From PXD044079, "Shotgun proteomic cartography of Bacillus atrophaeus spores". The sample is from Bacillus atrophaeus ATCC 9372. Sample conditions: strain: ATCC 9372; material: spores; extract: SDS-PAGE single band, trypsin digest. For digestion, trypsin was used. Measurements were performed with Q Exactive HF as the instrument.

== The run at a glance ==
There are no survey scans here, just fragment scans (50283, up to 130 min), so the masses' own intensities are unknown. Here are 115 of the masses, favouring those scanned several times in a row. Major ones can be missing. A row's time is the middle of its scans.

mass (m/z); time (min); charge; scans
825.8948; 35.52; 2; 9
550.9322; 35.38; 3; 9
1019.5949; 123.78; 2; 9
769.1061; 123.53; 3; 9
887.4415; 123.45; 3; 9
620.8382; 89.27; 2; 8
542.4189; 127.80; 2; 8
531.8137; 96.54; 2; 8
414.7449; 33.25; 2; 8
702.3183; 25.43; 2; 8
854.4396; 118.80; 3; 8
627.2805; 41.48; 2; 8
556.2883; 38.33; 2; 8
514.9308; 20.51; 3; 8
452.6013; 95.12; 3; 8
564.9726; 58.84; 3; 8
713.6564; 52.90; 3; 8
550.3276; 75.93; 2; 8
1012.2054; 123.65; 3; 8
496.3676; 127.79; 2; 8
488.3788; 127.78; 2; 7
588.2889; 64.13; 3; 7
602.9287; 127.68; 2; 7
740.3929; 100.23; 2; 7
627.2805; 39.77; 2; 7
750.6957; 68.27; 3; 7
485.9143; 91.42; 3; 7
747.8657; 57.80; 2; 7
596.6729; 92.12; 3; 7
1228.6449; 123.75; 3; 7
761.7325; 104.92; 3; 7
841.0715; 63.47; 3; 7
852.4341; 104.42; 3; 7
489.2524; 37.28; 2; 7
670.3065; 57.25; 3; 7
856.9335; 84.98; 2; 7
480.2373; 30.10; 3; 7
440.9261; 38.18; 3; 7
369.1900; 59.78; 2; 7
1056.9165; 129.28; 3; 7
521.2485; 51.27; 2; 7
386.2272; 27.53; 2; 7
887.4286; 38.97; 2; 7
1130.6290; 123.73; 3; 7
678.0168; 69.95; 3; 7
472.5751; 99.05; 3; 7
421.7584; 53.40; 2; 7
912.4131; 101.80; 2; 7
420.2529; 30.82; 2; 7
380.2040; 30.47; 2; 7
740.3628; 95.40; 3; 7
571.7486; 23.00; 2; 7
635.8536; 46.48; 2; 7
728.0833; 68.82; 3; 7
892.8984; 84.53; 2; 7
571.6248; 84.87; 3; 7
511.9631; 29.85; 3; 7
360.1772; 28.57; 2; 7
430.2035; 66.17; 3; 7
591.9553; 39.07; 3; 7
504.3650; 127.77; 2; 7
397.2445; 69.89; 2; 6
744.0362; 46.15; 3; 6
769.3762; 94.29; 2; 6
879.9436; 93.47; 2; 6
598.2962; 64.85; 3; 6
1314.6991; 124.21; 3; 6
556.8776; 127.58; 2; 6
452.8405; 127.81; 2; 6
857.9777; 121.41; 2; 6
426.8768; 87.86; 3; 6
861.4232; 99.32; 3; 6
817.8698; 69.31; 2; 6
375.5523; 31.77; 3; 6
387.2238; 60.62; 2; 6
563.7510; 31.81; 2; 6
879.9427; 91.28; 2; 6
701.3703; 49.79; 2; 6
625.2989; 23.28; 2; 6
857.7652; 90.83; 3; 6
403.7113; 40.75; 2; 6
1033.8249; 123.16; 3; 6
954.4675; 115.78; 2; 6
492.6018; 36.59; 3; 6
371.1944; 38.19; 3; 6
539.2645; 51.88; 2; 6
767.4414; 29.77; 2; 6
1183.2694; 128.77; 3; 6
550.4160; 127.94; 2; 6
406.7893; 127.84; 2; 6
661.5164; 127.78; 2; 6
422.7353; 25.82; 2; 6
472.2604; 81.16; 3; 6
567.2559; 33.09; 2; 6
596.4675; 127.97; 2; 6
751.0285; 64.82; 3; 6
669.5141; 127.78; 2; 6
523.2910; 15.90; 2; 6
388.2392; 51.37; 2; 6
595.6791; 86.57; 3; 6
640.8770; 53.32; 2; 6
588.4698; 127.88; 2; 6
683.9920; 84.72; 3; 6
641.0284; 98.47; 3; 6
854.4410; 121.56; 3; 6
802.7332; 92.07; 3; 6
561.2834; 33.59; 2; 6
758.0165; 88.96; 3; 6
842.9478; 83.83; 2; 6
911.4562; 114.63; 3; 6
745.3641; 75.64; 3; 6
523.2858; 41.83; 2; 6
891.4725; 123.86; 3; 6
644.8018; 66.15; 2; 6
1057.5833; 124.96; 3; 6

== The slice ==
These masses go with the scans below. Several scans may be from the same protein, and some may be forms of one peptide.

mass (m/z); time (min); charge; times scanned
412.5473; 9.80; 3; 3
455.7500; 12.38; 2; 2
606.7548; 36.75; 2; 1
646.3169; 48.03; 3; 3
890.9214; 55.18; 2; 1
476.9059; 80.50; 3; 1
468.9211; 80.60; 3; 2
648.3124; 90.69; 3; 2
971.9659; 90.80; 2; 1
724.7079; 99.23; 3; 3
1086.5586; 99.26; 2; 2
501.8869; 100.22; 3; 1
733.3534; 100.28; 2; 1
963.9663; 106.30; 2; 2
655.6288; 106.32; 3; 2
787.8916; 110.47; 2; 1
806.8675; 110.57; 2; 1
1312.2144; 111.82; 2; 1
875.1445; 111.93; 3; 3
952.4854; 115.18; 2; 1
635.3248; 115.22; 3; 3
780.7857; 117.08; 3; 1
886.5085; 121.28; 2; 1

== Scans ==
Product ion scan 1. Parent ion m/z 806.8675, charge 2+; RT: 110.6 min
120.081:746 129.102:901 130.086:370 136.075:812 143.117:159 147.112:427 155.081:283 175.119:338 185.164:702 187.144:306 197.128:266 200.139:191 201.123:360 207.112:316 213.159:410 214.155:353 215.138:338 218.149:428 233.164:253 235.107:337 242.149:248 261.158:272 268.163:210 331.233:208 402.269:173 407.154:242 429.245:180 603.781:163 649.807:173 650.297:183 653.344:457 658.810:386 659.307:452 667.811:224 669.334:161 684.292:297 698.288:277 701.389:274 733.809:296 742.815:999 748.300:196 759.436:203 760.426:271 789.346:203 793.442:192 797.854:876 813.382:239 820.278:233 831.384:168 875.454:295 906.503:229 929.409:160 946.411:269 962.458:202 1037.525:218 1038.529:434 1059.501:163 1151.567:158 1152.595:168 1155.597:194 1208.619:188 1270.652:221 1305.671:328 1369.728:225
Plausible peptides:
- YDQFIDEYVALAK + a potassium ion in place of a proton (+37.956 Da) (site open)	0.90
From: Malate dehydrogenase (BATR1942_12745, A0ABM5M063)
Labelled peaks: y1-H2O+ (129.10); precursor-H2O++ (797.85); Y immonium (136.08); F immonium (120.08); y11-NH3++ (659.31); y2+ (218.15); y1+ (147.11); y11-H2O++ (658.81); y1-NH3+ (130.09); y2-NH3+ (201.12); y8+ (946.41); b3+ (407.15); b6+ (820.28); y11++ (667.81); y3+ (331.23); y7+ (793.44); y2-H2O+ (200.14); y4+ (402.27); y9+ (1059.50); y10++ (603.78); y8-NH3+ (929.41)

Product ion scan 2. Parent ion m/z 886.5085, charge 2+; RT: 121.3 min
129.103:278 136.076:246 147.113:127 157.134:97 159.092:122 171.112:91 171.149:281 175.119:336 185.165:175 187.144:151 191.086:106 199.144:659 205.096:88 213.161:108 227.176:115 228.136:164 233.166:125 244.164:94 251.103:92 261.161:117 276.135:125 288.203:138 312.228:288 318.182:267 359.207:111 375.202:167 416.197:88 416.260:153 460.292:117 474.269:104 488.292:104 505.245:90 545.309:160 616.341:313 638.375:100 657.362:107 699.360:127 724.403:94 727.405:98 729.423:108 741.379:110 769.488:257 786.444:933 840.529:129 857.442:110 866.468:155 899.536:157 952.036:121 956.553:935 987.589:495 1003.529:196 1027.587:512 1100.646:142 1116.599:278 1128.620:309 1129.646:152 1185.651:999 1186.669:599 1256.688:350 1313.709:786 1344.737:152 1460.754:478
Plausible peptides:
- VVIFGAGTAGIGIAEQLR	0.99
From: Malate dehydrogenase (BATR1942_12745, A0ABM5M063)
Labelled peaks: y12+ (1185.65); y9+ (956.55); y7+ (786.44); y14+ (1313.71); b2+ (199.14); y10+ (1027.59); y13+ (1256.69); y1+ (175.12); y5+ (616.34); y11+ (1128.62); b3+ (312.23); a2+ (171.15); int IFG (318.18); int VI-CO (185.17); int GIG (228.14); y4+ (545.31); y8+ (899.54); y3+ (416.26); y2+ (288.20); int IF-CO (233.17); int FGA (276.14); int IF (261.16); y6+ (729.42); int VI (213.16); y14++ (657.36); b8-H2O+ (727.41); int GI (171.11); int FG (205.10)

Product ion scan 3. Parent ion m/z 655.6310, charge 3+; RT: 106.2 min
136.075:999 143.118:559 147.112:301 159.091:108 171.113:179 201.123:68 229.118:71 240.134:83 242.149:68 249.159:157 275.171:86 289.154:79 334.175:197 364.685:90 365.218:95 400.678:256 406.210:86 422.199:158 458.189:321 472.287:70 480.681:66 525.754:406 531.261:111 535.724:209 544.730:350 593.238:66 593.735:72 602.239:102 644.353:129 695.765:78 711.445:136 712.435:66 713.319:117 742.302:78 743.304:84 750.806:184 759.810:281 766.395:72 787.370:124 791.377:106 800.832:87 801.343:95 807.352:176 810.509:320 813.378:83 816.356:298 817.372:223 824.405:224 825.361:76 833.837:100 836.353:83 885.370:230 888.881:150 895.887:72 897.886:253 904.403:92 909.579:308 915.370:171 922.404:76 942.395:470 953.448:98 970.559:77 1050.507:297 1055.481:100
Plausible peptides:
- GLYLSIDDPEGMRDAFK with a potassium ion in place of a proton (+37.956 Da); the site is not settled	0.90
From: Malate dehydrogenase (BATR1942_12745, A0ABM5M063)
Labelled peaks: Y immonium (136.08); a2+ (143.12); y9++ (525.75); y1+ (147.11); y14++ (816.36); y9+ (1050.51); y13++ (759.81); y15++ (897.89); y7+ (824.41); b3+ (334.18); y13-H2O++ (750.81); b2+ (171.11); y14-H2O++ (807.35); b8+ (915.37); y15-H2O++ (888.88); y8+ (953.45); y3+ (365.22); b14++ (800.83); b15++ (836.35); int LS (201.12)

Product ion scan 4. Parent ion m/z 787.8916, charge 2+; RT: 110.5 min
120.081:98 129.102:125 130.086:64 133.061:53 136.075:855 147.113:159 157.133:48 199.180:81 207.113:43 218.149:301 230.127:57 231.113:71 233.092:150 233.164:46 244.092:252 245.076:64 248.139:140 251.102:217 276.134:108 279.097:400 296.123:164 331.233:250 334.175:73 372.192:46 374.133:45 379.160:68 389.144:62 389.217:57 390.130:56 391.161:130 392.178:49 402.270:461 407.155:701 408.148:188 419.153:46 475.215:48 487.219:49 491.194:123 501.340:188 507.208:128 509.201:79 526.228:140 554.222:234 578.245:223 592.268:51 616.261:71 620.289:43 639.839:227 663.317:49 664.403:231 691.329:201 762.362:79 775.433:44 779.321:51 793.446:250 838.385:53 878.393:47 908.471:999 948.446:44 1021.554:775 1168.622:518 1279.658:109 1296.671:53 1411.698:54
Compared with scan 1, the neutral mass is about 37.95 Da lighter. Recurring here: scan 1's b3+, y1+, y2+, y3+, y4+ and y7+. Moved by the same mass: scan 1's y8+ to 908.47, y9+ to 1021.55.
Plausible peptides:
- YDQFIDEYVALAK	0.99
From: Malate dehydrogenase (BATR1942_12745, A0ABM5M063)
Labelled peaks: y8+ (908.47); Y immonium (136.08); y9+ (1021.55); b3+ (407.16); y10+ (1168.62); y4+ (402.27); b2+ (279.10); y2+ (218.15); int DQ (244.09); y7+ (793.45); y3+ (331.23); b4+ (554.22); y6+ (664.40); y11-H2O++ (639.84); a2+ (251.10); y5+ (501.34); y1+ (147.11); a4+ (526.23); int QF-CO (248.14); int DQF (391.16); int DEYV (507.21); y1-H2O+ (129.10); y11-NH3+ (1279.66); int QF (276.13); F immonium (120.08); int YVA (334.18); a3+ (379.16); y1-NH3+ (130.09); int DE (245.08); b3-H2O+ (389.14); int QFI (389.22); b3-NH3+ (390.13); y12+ (1411.70); y11+ (1296.67); int EYV (392.18); y7-H2O+ (775.43)

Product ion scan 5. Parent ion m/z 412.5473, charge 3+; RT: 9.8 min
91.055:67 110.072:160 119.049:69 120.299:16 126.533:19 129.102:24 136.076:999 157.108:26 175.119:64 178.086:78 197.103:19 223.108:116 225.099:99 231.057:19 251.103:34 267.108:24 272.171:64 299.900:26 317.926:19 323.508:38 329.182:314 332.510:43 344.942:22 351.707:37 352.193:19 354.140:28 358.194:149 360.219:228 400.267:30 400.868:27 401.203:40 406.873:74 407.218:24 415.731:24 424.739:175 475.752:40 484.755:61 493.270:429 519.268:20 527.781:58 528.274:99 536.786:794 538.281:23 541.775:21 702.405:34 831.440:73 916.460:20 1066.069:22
Plausible peptides:
- YSHEYRKPR	0.99
From: Malate dehydrogenase (BATR1942_12745, A0ABM5M063)
Labelled peaks: Y immonium (136.08); y8++ (536.79); y7++ (493.27); y7+++ (329.18); y5++ (360.22); y6++ (424.74); H immonium (110.07); y8+++ (358.19); a2+ (223.11); y8-NH3++ (528.27); int SH (225.10); precursor-NH3+++ (406.87); y6-NH3+ (831.44); y2+ (272.17); y1+ (175.12); y7-NH3++ (484.76); y8-H2O++ (527.78); y5-NH3++ (351.71); y5-NH3+ (702.41); b2+ (251.10); y3+ (400.27); int SHE (354.14); y1-H2O+ (157.11); int HE (267.11); y6-H2O++ (415.73); int SH-CO (197.10)

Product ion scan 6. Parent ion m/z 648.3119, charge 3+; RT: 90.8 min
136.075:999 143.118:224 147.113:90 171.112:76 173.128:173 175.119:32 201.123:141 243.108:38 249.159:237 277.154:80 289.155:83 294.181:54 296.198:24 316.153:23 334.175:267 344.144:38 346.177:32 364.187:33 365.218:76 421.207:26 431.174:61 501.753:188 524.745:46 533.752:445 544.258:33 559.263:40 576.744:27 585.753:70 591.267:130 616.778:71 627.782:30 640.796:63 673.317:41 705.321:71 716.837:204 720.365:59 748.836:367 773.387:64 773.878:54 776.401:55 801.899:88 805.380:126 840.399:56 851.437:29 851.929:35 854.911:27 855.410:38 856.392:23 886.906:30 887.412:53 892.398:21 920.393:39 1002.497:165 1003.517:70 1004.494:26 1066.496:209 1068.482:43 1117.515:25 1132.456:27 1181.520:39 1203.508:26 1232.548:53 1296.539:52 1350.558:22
Against scan 3, the neutral mass is about 21.96 Da lighter. The peaks in common include that scan's b2+, b3+, y1+ and y3+. Shifted by that mass, divided by the ion's charge: scan 3's y13++ to 748.84, y14++ to 805.38, y15++ to 886.91.
Plausible peptides:
- GLYLSIDDPEGM(+15.99)RDAFK	0.99
From: Malate dehydrogenase (BATR1942_12745, A0ABM5M063)
Labelled peaks: Y immonium (136.08); y9++ (533.75); y13++ (748.84); b3+ (334.18); a2+ (143.12); y9+ (1066.50); y13-CH4SO++ (716.84); y9-CH4SO++ (501.75); int LS-CO (173.13); y9-CH4SO+ (1002.50); int LS (201.12); y10++ (591.27); y14++ (805.38); y1+ (147.11); y2-NH3+ (277.15); b2+ (171.11); y3+ (365.22); y12++ (705.32); int SIDD (431.17); y7+ (840.40); y7-CH4SO+ (776.40); y2+ (294.18); y15++ M+1 (887.41); y11-CH4SO+ (1232.55); y11+ (1296.54); y9-H2O++ (524.75); y12-CH4SO++ (673.32); y10-CH4SO++ (559.26); y10+ (1181.52); y15-CH4SO++ M+1 (855.41); int IDD (344.14); int YLS (364.19); int YLS-H2O (346.18); y15++ (886.91); y15-CH4SO++ (854.91)

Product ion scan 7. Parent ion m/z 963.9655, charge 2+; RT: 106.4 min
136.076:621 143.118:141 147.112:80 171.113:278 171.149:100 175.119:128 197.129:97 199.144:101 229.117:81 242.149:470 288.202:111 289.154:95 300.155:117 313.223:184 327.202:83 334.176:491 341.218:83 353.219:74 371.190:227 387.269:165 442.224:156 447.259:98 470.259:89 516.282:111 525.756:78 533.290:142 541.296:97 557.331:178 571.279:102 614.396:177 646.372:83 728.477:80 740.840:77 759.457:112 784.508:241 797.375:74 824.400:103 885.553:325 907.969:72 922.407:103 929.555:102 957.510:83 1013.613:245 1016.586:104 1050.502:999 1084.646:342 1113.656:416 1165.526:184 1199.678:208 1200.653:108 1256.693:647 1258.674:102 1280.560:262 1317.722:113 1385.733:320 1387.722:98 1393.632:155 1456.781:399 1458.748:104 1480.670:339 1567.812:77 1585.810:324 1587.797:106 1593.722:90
Against scan 6, the neutral mass is about 16.00 Da lighter. The peaks in common include that scan's b2+, b3+ and y1+. Moved by the same mass, divided by the ion's charge: scan 6's y7+ to 824.40, y9+ to 1050.50, y9++ to 525.76, y10+ to 1165.53, y11+ to 1280.56.
Plausible peptides:
- GLYLSIDDPEGMRDAFK	0.99
From: Malate dehydrogenase (BATR1942_12745, A0ABM5M063)
Labelled peaks: y9+ (1050.50); Y immonium (136.08); b3+ (334.18); y13+ (1480.67); b2+ (171.11); y11+ (1280.56); y10+ (1165.53); y12+ (1393.63); a2+ (143.12); b5-H2O+ (516.28); y7+ (824.40); b4+ (447.26); y1+ (147.11); y9++ (525.76); y13++ (740.84); y14++ (797.38)
Apparently also in the isolation window: VAAVEAEGDAQTGINIVLR, 2+, precursor 963.52. Ions: y1+ (175.12); b3+ (242.15); y2+ (288.20); b4+ (341.22); y3+ (387.27); b5+ (470.26); b6+ (541.30); y5+ (614.40); y8+ (885.55); y9+ (1013.61); y10+ (1084.65); y11+ (1199.68); y12+ (1256.69); y13+ (1385.73); y14+ (1456.78); y15+ (1585.81)

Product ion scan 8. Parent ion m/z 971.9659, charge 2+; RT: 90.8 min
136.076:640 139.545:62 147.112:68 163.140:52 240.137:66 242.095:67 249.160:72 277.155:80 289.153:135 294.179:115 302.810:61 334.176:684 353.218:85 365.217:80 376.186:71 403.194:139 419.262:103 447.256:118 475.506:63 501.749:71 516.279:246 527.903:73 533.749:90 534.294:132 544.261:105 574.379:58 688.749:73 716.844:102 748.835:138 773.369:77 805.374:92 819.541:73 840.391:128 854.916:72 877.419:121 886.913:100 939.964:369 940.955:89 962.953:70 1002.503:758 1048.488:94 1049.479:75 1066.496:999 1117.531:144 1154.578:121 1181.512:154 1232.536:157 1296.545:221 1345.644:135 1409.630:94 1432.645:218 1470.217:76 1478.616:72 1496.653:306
The same neutral mass as scan 6, in a different charge state and at about the same time. Shared peaks include scan 6's y7+, y9+, y9++, y10+, y11+, y13++, y14++ and y15++.
Plausible peptides:
- GLYLSIDDPEGM(+15.99)RDAFK	0.99
From: Malate dehydrogenase (BATR1942_12745, A0ABM5M063)
Labelled peaks: y9+ (1066.50); b3+ (334.18); Y immonium (136.08); precursor-CH4SO++ (939.96); y13+ (1496.65); b5-H2O+ (516.28); y11+ (1296.55); y10+ (1181.51); y13++ (748.84); b5+ (534.29); y7+ (840.39); b8+ (877.42); b4+ (447.26); y2+ (294.18); a4+ (419.26); y15++ (886.91); y12+ (1409.63); y9-H2O+ (1048.49); y14++ (805.37); y9++ (533.75); y2-NH3+ (277.16); y3+ (365.22); y9-NH3+ (1049.48); y9-CH4SO++ (501.75); precursor-H2O++ (962.95); y1+ (147.11)

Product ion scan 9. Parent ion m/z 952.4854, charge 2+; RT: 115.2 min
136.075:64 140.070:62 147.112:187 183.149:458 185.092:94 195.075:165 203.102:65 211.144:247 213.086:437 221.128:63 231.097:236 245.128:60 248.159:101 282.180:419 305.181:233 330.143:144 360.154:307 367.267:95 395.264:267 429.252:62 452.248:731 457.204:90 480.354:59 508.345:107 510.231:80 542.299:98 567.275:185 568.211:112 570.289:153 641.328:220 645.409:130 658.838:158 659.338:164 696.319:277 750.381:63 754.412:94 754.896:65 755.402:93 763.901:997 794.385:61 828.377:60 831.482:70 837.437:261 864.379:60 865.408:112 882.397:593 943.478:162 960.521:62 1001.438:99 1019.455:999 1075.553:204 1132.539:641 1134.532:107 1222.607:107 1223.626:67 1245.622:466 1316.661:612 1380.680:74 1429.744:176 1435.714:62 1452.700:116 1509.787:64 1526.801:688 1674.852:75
Plausible peptides:
- ETFPIALLHWEDFGTK	0.99
From: Malate dehydrogenase (BATR1942_12745, A0ABM5M063)
Labelled peaks: y8+ (1019.46); y13++ (763.90); y4+ (452.25); y13+ (1526.80); y9+ (1132.54); y11+ (1316.66); y7+ (882.40); y10+ (1245.62); int PI-CO (183.15); b2-H2O+ (213.09); int PIA (282.18); b3-H2O+ (360.15); y6+ (696.32); int PIAL (395.26); y14++ (837.44); int PI (211.14); b2+ (231.10); y3+ (305.18); b6-H2O+ (641.33); y1+ (147.11); y5+ (567.28); y12+ (1429.74); b6+ (659.34); precursor-H2O++ (943.48); y11++ (658.84); b5-H2O+ (570.29); int PIALLH (645.41); b12+ (1452.70); int HWED (568.21); int PIALL (508.35); y2+ (248.16); y8-H2O+ (1001.44); b7-H2O+ (754.41); y13-H2O++ M+1 (755.40); b4-H2O+ (457.20); y8++ (510.23); y13-H2O++ (754.90); a2+ (203.10); int FPIA (429.25); y7-H2O+ (864.38); int FP (245.13)

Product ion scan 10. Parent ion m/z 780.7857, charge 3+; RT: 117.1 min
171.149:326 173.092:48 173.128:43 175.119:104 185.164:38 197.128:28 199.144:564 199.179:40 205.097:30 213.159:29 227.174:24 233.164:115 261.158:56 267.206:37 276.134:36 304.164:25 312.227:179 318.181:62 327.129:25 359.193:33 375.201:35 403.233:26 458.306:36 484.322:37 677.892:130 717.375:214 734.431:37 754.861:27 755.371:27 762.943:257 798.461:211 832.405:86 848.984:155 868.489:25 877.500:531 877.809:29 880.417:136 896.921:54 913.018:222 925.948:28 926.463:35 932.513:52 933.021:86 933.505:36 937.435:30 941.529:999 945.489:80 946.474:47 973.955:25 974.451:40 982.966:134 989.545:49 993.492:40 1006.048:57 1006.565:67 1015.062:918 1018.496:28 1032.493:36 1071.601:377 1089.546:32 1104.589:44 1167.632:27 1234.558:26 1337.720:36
Relative to scan 2, the neutral mass is about 568.33 Da heavier. Recurring here: that scan's b2+, b3+ and y1+. Shifted by that mass, divided by the ion's charge: that scan's y14++ to 941.53 (y19++ here).
Plausible peptides:
- VVIFGAGTAGIGIAEQLREALVR	0.99
From: Malate dehydrogenase (BATR1942_12745, A0ABM5M063)
Labelled peaks: y19++ (941.53); y20++ (1015.06); b2+ (199.14); b18++ (877.50); y21++ (1071.60); a2+ (171.15); y14++ (762.94); y18++ (913.02); y15++ (798.46); b3+ (312.23); y16++ (848.98); y12++ (677.89); int IF-CO (233.16); y1+ (175.12); b19-H2O++ (933.02); int IFG (318.18); y20-H2O++ (1006.05); int IF (261.16); y19-H2O++ (932.51); int TA (173.09); int VI-CO (185.16); y13++ (734.43); int FGA (276.13); y4+ (458.31); b19-NH3++ (933.51); int FG (205.10); int VI (213.16); y10-NH3+ (1167.63); b18-H2O++ (868.49)

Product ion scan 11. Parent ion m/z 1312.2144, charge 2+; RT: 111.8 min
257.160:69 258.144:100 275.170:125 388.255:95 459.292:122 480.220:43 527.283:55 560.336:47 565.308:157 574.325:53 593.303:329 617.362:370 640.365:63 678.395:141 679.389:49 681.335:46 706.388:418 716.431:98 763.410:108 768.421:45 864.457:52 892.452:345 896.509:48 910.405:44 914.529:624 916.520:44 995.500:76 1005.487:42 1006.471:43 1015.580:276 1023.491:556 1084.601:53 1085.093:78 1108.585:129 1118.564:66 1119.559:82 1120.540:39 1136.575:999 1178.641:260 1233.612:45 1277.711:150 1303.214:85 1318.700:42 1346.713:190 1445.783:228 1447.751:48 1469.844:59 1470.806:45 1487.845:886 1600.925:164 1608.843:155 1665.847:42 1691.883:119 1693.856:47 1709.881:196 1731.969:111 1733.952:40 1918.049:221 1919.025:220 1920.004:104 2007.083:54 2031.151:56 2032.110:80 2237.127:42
Plausible peptides:
- LLNDHLGEMLPIVYTPTVGTAIQK	0.99
From: Malate dehydrogenase (BATR1942_12745, A0ABM5M063)
Labelled peaks: b10+ (1136.58); y14+ (1487.85); y9+ (914.53); b9+ (1023.49); b6+ (706.39); y6+ (617.36); b8+ (892.45); b5+ (593.30); y10+ (1015.58); y11+ (1178.64); b13+ (1445.78); y18+ (1918.05); b15+ (1709.88); b12+ (1346.71); y15+ (1600.93); a5+ (565.31); b14+ (1608.84); y12+ (1277.71); a6+ (678.40); a10+ (1108.59); y2+ (275.17); y4+ (459.29); b15-H2O+ (1691.88); y16+ (1731.97); b7+ (763.41); y2-NH3+ (258.14); y7+ (716.43); y3+ (388.26); precursor-H2O++ (1303.21); b10-NH3+ (1119.56); a9+ (995.50); y2-H2O+ (257.16); b10-H2O+ (1118.56); y14-H2O+ (1469.84); int PTVGTA (527.28); int PIVYT (574.33); y20++ (1084.60); a8+ (864.46); y5+ (560.34); b9-NH3+ (1006.47); int LNDH (480.22); b9-H2O+ (1005.49)

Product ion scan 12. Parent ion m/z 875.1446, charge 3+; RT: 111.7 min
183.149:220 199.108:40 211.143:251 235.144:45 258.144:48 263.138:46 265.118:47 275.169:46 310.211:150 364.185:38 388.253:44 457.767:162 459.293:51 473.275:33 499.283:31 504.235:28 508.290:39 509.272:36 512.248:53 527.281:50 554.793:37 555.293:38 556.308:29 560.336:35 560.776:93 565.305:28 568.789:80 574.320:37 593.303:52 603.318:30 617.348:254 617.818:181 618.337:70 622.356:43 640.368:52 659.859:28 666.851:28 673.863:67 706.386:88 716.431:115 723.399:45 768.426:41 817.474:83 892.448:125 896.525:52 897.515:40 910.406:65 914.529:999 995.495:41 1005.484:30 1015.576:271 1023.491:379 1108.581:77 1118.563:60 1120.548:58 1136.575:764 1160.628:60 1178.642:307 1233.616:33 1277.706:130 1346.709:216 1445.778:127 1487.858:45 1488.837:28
Same neutral mass as scan 11, in a different charge state and at about the same time. The peaks in common include scan 11's y4+, y5+, y7+, y9+, y10+, y11+, y12+ and y14+.
Plausible peptides:
- LLNDHLGEMLPIVYTPTVGTAIQK	0.99
From: Malate dehydrogenase (BATR1942_12745, A0ABM5M063)
Labelled peaks: y9+ (914.53); b10+ (1136.58); b9+ (1023.49); y11+ (1178.64); y10+ (1015.58); int LP (211.14); int LP-CO (183.15); b12+ (1346.71); y9++ (457.77); int PIV (310.21); y12+ (1277.71); b13+ (1445.78); b8+ (892.45); y7+ (716.43); b6+ (706.39); y8+ (817.47); b10++ (568.79); a10+ (1108.58); b12++ (673.86); b10-H2O+ (1118.56); y11-H2O+ (1160.63); b9++ (512.25); b5+ (593.30); y9-H2O+ (896.53); y4+ (459.29); int PTVGTA (527.28); y2-NH3+ (258.14); int YT (265.12); int VY (263.14); y2+ (275.17); b13++ (723.40); int VY-CO (235.14); y14+ (1487.86); y3+ (388.25); a9+ (995.50); int TP (199.11); y10++ (508.29); int VYT (364.19); int PIVYT (574.32); y5+ (560.34); b11+ (1233.62); int PIVY (473.28); y10-H2O++ (499.28); b9-H2O+ (1005.48); a5+ (565.31)

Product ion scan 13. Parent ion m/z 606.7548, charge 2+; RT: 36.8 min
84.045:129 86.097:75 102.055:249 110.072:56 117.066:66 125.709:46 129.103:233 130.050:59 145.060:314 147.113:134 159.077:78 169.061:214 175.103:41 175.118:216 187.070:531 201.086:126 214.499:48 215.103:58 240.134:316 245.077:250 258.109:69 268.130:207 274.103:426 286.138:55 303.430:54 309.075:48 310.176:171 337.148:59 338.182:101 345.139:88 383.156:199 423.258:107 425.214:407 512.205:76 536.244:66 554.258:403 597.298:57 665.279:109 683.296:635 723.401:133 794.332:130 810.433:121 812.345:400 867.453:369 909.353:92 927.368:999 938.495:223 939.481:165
Plausible peptides:
- EGVDEEESYR	0.99
From: Malate dehydrogenase (BATR1942_12745, A0ABM5M063)
Labelled peaks: y7+ (927.37); y5+ (683.30); b2+ (187.07); y3+ (425.21); y4+ (554.26); y6+ (812.35); int DE (245.08); a1+ (102.06); y1+ (175.12); b2-H2O+ (169.06); b3-H2O+ (268.13); b4-H2O+ (383.16); y6-H2O+ (794.33); E-H2O immonium (84.05); y5-H2O+ (665.28); y2+ (338.18); y7-H2O+ (909.35); a2+ (159.08); b5-H2O+ (512.21); y4-H2O+ (536.24); int VD (215.10); b3+ (286.14)
Apparently also in the isolation window: SGEAGSGSGVIYK, 2+, precursor 606.30. Ions: b2+ (145.06); y1+ (147.11); b3+ (274.10); y2+ (310.18); b4+ (345.14); y3+ (423.26); y7+ (723.40); y8+ (810.43); y9+ (867.45); y10+ (938.50)

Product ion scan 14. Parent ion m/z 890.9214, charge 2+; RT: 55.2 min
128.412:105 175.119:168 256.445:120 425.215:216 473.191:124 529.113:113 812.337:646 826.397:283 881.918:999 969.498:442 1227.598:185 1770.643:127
Compared with scan 13, the neutral mass is about 568.33 Da heavier. Shared peaks include scan 13's y1+, y3+ and y6+.
Plausible peptides:
- EALVREGVDEEESYR	0.90
From: Malate dehydrogenase (BATR1942_12745, A0ABM5M063)
Labelled peaks: precursor-H2O++ (881.92); y6+ (812.34); b9+ (969.50); y14++ (826.40); y3+ (425.22); b11+ (1227.60); y1+ (175.12)

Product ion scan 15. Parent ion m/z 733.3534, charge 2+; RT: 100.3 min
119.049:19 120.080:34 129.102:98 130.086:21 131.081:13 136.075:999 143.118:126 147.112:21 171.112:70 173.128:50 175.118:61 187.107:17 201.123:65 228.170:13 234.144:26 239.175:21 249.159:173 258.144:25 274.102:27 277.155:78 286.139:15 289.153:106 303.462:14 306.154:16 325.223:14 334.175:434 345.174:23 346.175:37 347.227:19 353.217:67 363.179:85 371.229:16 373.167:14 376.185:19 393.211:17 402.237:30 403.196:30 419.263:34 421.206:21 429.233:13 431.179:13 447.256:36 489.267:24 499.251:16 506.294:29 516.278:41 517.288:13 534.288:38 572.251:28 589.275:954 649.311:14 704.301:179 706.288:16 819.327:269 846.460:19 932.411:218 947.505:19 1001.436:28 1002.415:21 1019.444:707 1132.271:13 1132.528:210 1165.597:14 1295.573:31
Compared with scan 7, the neutral mass is about 461.22 Da lighter. Recurring here: that scan's b2+, b3+ and b4+. Moved by the same mass: that scan's y7+ to 363.18 (y3+ here), y9+ to 589.28 (y5+ here), y10+ to 704.30 (y6+ here), y11+ to 819.33 (y7+ here), y12+ to 932.41 (y8+ here).
Plausible peptides:
- GLYLSIDDPEGMR	0.99
From: Malate dehydrogenase (BATR1942_12745, A0ABM5M063)
Labelled peaks: Y immonium (136.08); y5+ (589.28); y9+ (1019.44); b3+ (334.18); y7+ (819.33); y8+ (932.41); y10+ (1132.53); y6+ (704.30); int LY-CO (249.16); a2+ (143.12); y3+ (363.18); int LY (277.16); b2+ (171.11); int LS (201.12); y1+ (175.12); int LS-CO (173.13); b5-H2O+ (516.28); b5+ (534.29); b4+ (447.26); a4+ (419.26); a5+ (506.29); y5-NH3+ (572.25); y9-H2O+ (1001.44); y9-NH3+ (1002.42); y2+ (306.15); int LSID (429.23)

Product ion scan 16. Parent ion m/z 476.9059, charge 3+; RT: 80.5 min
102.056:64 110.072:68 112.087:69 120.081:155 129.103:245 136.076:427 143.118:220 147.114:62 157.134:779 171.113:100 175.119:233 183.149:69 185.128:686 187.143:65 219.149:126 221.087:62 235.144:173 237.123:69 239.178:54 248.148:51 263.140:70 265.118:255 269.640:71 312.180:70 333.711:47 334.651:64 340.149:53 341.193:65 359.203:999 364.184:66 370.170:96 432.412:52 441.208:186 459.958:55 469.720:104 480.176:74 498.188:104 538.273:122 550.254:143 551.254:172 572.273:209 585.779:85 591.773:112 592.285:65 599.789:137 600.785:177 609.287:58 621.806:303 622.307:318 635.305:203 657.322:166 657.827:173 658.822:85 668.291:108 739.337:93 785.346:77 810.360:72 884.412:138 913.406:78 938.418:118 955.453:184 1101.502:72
Plausible peptides:
- LAVYTAAAGIDPSR with an aluminium ion in place of three protons (+23.958 Da) (unlocalised)	0.90
From: Malate dehydrogenase (BATR1942_12745, A0ABM5M063)
Labelled peaks: y3+ (359.20); a2+ (157.13); b2+ (185.13); Y immonium (136.08); int YT (265.12); y1+ (175.12); int AV-CO (143.12); y9++ (441.21); int VY-CO (235.14); y6+ (668.29); y4+ (498.19); int AV (171.11); y7++ (370.17); y7+ (739.34); y4-H2O+ (480.18); y8+ (810.36); int VY (263.14); R-NH3 immonium (112.09); int YT-CO (237.12); int VYT (364.18); y3-H2O+ (341.19); y6++ (334.65)

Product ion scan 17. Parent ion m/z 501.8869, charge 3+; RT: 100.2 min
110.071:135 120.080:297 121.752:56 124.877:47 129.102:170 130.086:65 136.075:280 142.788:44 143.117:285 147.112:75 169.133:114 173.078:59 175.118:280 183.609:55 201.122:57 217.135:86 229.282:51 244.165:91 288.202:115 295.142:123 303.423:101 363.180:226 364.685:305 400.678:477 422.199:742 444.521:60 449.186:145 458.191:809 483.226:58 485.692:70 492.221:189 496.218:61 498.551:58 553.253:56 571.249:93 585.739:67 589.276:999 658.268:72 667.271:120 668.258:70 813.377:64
Compared with scan 15, the neutral mass is about 37.95 Da heavier. The peaks in common include that scan's y1+, y3+ and y5+.
Plausible peptides:
- GLYLSIDDPEGMR with a calcium ion in place of two protons (+37.947 Da) (unlocalised)	0.90
From: Malate dehydrogenase (BATR1942_12745, A0ABM5M063)
Labelled peaks: y5+ (589.28); a2+ (143.12); Y immonium (136.08); y1+ (175.12); y3+ (363.18); y4+ (492.22); y5++ (295.14); y11++ (667.27); y11-H2O++ (658.27); y10++ (585.74)

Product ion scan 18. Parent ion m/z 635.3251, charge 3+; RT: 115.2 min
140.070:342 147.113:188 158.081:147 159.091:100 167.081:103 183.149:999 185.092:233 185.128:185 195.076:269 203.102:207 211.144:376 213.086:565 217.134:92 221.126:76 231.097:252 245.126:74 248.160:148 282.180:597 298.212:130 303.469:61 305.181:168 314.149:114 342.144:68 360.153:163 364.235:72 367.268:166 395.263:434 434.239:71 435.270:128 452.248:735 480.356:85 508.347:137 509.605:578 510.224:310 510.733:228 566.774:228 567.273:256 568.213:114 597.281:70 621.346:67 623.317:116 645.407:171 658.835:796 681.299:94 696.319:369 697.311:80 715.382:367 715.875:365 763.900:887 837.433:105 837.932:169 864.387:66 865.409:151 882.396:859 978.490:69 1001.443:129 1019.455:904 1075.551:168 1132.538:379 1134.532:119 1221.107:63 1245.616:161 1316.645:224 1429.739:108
Same neutral mass as scan 9, at another charge and at about the same time. Recurring here: that scan's y8++, y9+, y10+, y11+, y11++, y12+, y13++ and y14++.
Plausible peptides:
- ETFPIALLHWEDFGTK	0.99
From: Malate dehydrogenase (BATR1942_12745, A0ABM5M063)
Labelled peaks: int PI-CO (183.15); y8+ (1019.46); y13++ (763.90); y7+ (882.40); y11++ (658.84); y4+ (452.25); int PIA (282.18); y13+++ (509.61); b2-H2O+ (213.09); int PIAL (395.26); y9+ (1132.54); int PI (211.14); y6+ (696.32); y12++ (715.38); y8++ (510.22); y5+ (567.27); b2+ (231.10); y9++ (566.77); y11+ (1316.65); a2+ (203.10); y1+ (147.11); int IA (185.13); int PIALLH (645.41); y14++ M+1 (837.93); y3+ (305.18); b3-H2O+ (360.15); y10+ (1245.62); y2+ (248.16); int PIALL (508.35); int IAL (298.21); y8-H2O+ (1001.44); int ALLH (435.27); y10++ (623.32); int HWED (568.21); y12+ (1429.74); y14++ (837.43); W immonium (159.09); int FP-CO (217.13); int FP (245.13); int LLH (364.24); y4-H2O+ (434.24); y7-H2O+ (864.39)

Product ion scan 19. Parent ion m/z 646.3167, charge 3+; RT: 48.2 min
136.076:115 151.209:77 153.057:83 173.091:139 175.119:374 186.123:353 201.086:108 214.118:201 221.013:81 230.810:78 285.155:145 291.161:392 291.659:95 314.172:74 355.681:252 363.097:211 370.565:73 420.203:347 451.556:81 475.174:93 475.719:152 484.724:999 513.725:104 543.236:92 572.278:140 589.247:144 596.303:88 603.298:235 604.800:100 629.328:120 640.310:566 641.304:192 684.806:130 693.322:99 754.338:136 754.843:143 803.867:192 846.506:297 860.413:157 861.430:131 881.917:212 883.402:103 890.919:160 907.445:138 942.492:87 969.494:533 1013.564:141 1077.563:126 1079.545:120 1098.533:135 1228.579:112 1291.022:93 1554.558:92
Plausible peptides:
- EALVREGVDEEESYRR	0.99
From: Malate dehydrogenase (BATR1942_12745, A0ABM5M063)
Labelled peaks: y7++ (484.72); precursor-H2O+++ (640.31); b9+ (969.49); y4++ (291.16); y1+ (175.12); y6++ (420.20); y5++ (355.68); y15+++ (603.30); b15++ (881.92); b14++ (803.87); y14-NH3++ (860.41); y7-H2O++ (475.72); y12-NH3++ M+1 (754.84); a2+ (173.09); y12-NH3++ (754.34); b10+ (1098.53); y11++ (684.81); Y immonium (136.08); b2+ (201.09); y5-NH3+ (693.32); b3+ (314.17)

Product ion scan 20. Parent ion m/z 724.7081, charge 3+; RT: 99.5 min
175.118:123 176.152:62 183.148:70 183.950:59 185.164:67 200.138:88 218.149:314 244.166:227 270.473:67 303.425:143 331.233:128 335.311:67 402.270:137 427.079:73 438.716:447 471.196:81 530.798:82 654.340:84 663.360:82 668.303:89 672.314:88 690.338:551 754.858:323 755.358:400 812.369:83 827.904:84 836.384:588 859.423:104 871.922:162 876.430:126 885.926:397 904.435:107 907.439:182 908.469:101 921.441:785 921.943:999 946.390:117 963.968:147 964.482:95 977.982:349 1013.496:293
Against scan 4, the neutral mass is about 597.33 Da heavier. The peaks in common include scan 4's y2+, y3+, y4+ and y8+. Shifted by that mass: that scan's b2+ to 876.43 (b7+ here).
Plausible peptides:
- VRGERYDQFIDEYVALAK	0.99
From: Malate dehydrogenase (BATR1942_12745, A0ABM5M063)
Labelled peaks: y15-NH3++ (921.94); b15++ (921.44); b13++ (836.38); b11++ (690.34); b7++ (438.72); b12++ M+1 (755.36); b14++ (885.93); b16++ (977.98); b12++ (754.86); y2+ (218.15); b17++ (1013.50); y4+ (402.27); y3+ (331.23); b7+ (876.43); y8+ (908.47); y2-H2O+ (200.14)

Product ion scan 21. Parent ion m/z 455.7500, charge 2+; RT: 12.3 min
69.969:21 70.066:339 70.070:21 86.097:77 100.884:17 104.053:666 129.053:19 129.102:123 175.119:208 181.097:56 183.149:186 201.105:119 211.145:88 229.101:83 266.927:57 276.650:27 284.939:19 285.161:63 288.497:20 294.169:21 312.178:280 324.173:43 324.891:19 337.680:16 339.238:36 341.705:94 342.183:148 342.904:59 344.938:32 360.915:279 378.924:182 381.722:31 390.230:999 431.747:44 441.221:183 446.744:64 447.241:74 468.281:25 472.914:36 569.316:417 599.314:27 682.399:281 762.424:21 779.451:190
Plausible peptides:
- MPLKEHR	0.99
From: Malate dehydrogenase (BATR1942_12745, A0ABM5M063)
Labelled peaks: y6++ (390.23); M immonium (104.05); y4+ (569.32); P immonium (70.07); y5+ (682.40); y2+ (312.18); y1+ (175.12); y6+ (779.45); int PL-CO (183.15); y3+ (441.22); b3+ (342.18); a2+ (201.11); y5++ (341.71); int PL (211.15); b2+ (229.10); L/I immonium (86.10); precursor-NH3++ (447.24); precursor-H2O++ (446.74); y4++ (285.16); b3-H2O+ (324.17); int PLK (339.24); y4-NH3++ (276.65); int PLKE (468.28); y2-H2O+ (294.17); y6-NH3+ (762.42)

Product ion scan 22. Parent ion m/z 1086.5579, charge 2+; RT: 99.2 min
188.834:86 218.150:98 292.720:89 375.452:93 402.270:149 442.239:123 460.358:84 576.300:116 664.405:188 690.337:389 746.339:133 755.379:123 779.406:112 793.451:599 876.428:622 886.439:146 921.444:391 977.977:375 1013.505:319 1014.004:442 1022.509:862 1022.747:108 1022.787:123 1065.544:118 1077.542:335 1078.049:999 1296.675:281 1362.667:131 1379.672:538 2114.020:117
Same neutral mass as scan 20, at another charge and at about the same time. The peaks in common include that scan's b7+, b11++, b15++, b16++, b17++, y2+ and y4+.
Plausible peptides:
- VRGERYDQFIDEYVALAK	0.90
From: Malate dehydrogenase (BATR1942_12745, A0ABM5M063)
Labelled peaks: precursor-NH3++ (1078.05); b7+ (876.43); y7+ (793.45); b11+ (1379.67); b17++ M+1 (1014.00); b15++ (921.44); b11++ (690.34); b16++ (977.98); precursor-H2O++ (1077.54); b17++ (1013.51); y11+ (1296.68); y6+ (664.41); y4+ (402.27); b12-NH3++ (746.34); b4+ (442.24); y10-NH3++ (576.30); y2+ (218.15)

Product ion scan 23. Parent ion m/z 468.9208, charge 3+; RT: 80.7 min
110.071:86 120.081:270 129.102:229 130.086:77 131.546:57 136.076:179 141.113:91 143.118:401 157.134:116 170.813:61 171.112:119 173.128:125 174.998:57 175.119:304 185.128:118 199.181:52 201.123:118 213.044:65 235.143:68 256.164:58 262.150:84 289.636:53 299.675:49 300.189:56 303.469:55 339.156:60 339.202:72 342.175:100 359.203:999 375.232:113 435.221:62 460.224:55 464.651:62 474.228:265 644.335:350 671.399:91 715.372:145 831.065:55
Compared with scan 16, the neutral mass is about 23.96 Da lighter. Recurring here: scan 16's b2+, y1+ and y3+. Shifted by that mass: scan 16's y4+ to 474.23, y6+ to 644.34, y7+ to 715.37.
Plausible peptides:
- LAVYTAAAGIDPSR	0.99
From: Malate dehydrogenase (BATR1942_12745, A0ABM5M063)
Labelled peaks: y3+ (359.20); int AV-CO (143.12); y6+ (644.34); y1+ (175.12); y4+ (474.23); Y immonium (136.08); y7+ (715.37); int AV (171.11); b2+ (185.13); a2+ (157.13); y3-NH3+ (342.18); y2+ (262.15); int AVYT (435.22)

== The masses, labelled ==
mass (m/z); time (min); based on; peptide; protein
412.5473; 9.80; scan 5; YSHEYRKPR; Malate dehydrogenase (A0ABM5M063)
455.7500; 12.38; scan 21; MPLKEHR; Malate dehydrogenase (A0ABM5M063)
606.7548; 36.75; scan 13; EGVDEEESYR; Malate dehydrogenase (A0ABM5M063)
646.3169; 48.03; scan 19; EALVREGVDEEESYRR; Malate dehydrogenase (A0ABM5M063)
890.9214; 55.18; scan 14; EALVREGVDEEESYR; Malate dehydrogenase (A0ABM5M063)
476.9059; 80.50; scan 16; LAVYTAAAGIDPSR with an aluminium ion in place of three protons (+23.958 Da); the site is not settled; Malate dehydrogenase (A0ABM5M063)
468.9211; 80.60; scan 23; LAVYTAAAGIDPSR; Malate dehydrogenase (A0ABM5M063)
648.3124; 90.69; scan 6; GLYLSIDDPEGM(+15.99)RDAFK; Malate dehydrogenase (A0ABM5M063)
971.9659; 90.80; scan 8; GLYLSIDDPEGM(+15.99)RDAFK; Malate dehydrogenase (A0ABM5M063)
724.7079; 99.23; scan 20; VRGERYDQFIDEYVALAK; Malate dehydrogenase (A0ABM5M063)
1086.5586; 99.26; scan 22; VRGERYDQFIDEYVALAK; Malate dehydrogenase (A0ABM5M063)
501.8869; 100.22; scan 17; GLYLSIDDPEGMR, carrying a calcium ion in place of two protons (+37.947 Da) at an undetermined site; Malate dehydrogenase (A0ABM5M063)
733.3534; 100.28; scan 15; GLYLSIDDPEGMR; Malate dehydrogenase (A0ABM5M063)
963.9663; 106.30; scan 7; GLYLSIDDPEGMRDAFK; Malate dehydrogenase (A0ABM5M063)
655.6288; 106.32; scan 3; GLYLSIDDPEGMRDAFK plus a potassium ion in place of a proton (+37.956 Da), site not determined; Malate dehydrogenase (A0ABM5M063)
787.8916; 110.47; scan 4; YDQFIDEYVALAK; Malate dehydrogenase (A0ABM5M063)
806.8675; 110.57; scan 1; YDQFIDEYVALAK plus a potassium ion in place of a proton (+37.956 Da), site not determined; Malate dehydrogenase (A0ABM5M063)
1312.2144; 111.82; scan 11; LLNDHLGEMLPIVYTPTVGTAIQK; Malate dehydrogenase (A0ABM5M063)
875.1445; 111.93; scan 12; LLNDHLGEMLPIVYTPTVGTAIQK; Malate dehydrogenase (A0ABM5M063)
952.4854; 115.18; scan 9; ETFPIALLHWEDFGTK; Malate dehydrogenase (A0ABM5M063)
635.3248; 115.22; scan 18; ETFPIALLHWEDFGTK; Malate dehydrogenase (A0ABM5M063)
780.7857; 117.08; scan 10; VVIFGAGTAGIGIAEQLREALVR; Malate dehydrogenase (A0ABM5M063)
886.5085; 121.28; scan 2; VVIFGAGTAGIGIAEQLR; Malate dehydrogenase (A0ABM5M063)

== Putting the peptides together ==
- Scans 1, 2, 3, 4, 5, 6, 7, 8, 9, 10, 11, 12, 13, 14, 15, 16, 17, 18, 19, 20, 21, 22 and 23: 14 peptides of Malate dehydrogenase (BATR1942_12745, A0ABM5M063). These scans cover residues 92-141, 179-192, 221-254 and 294-334 of its 566 residues.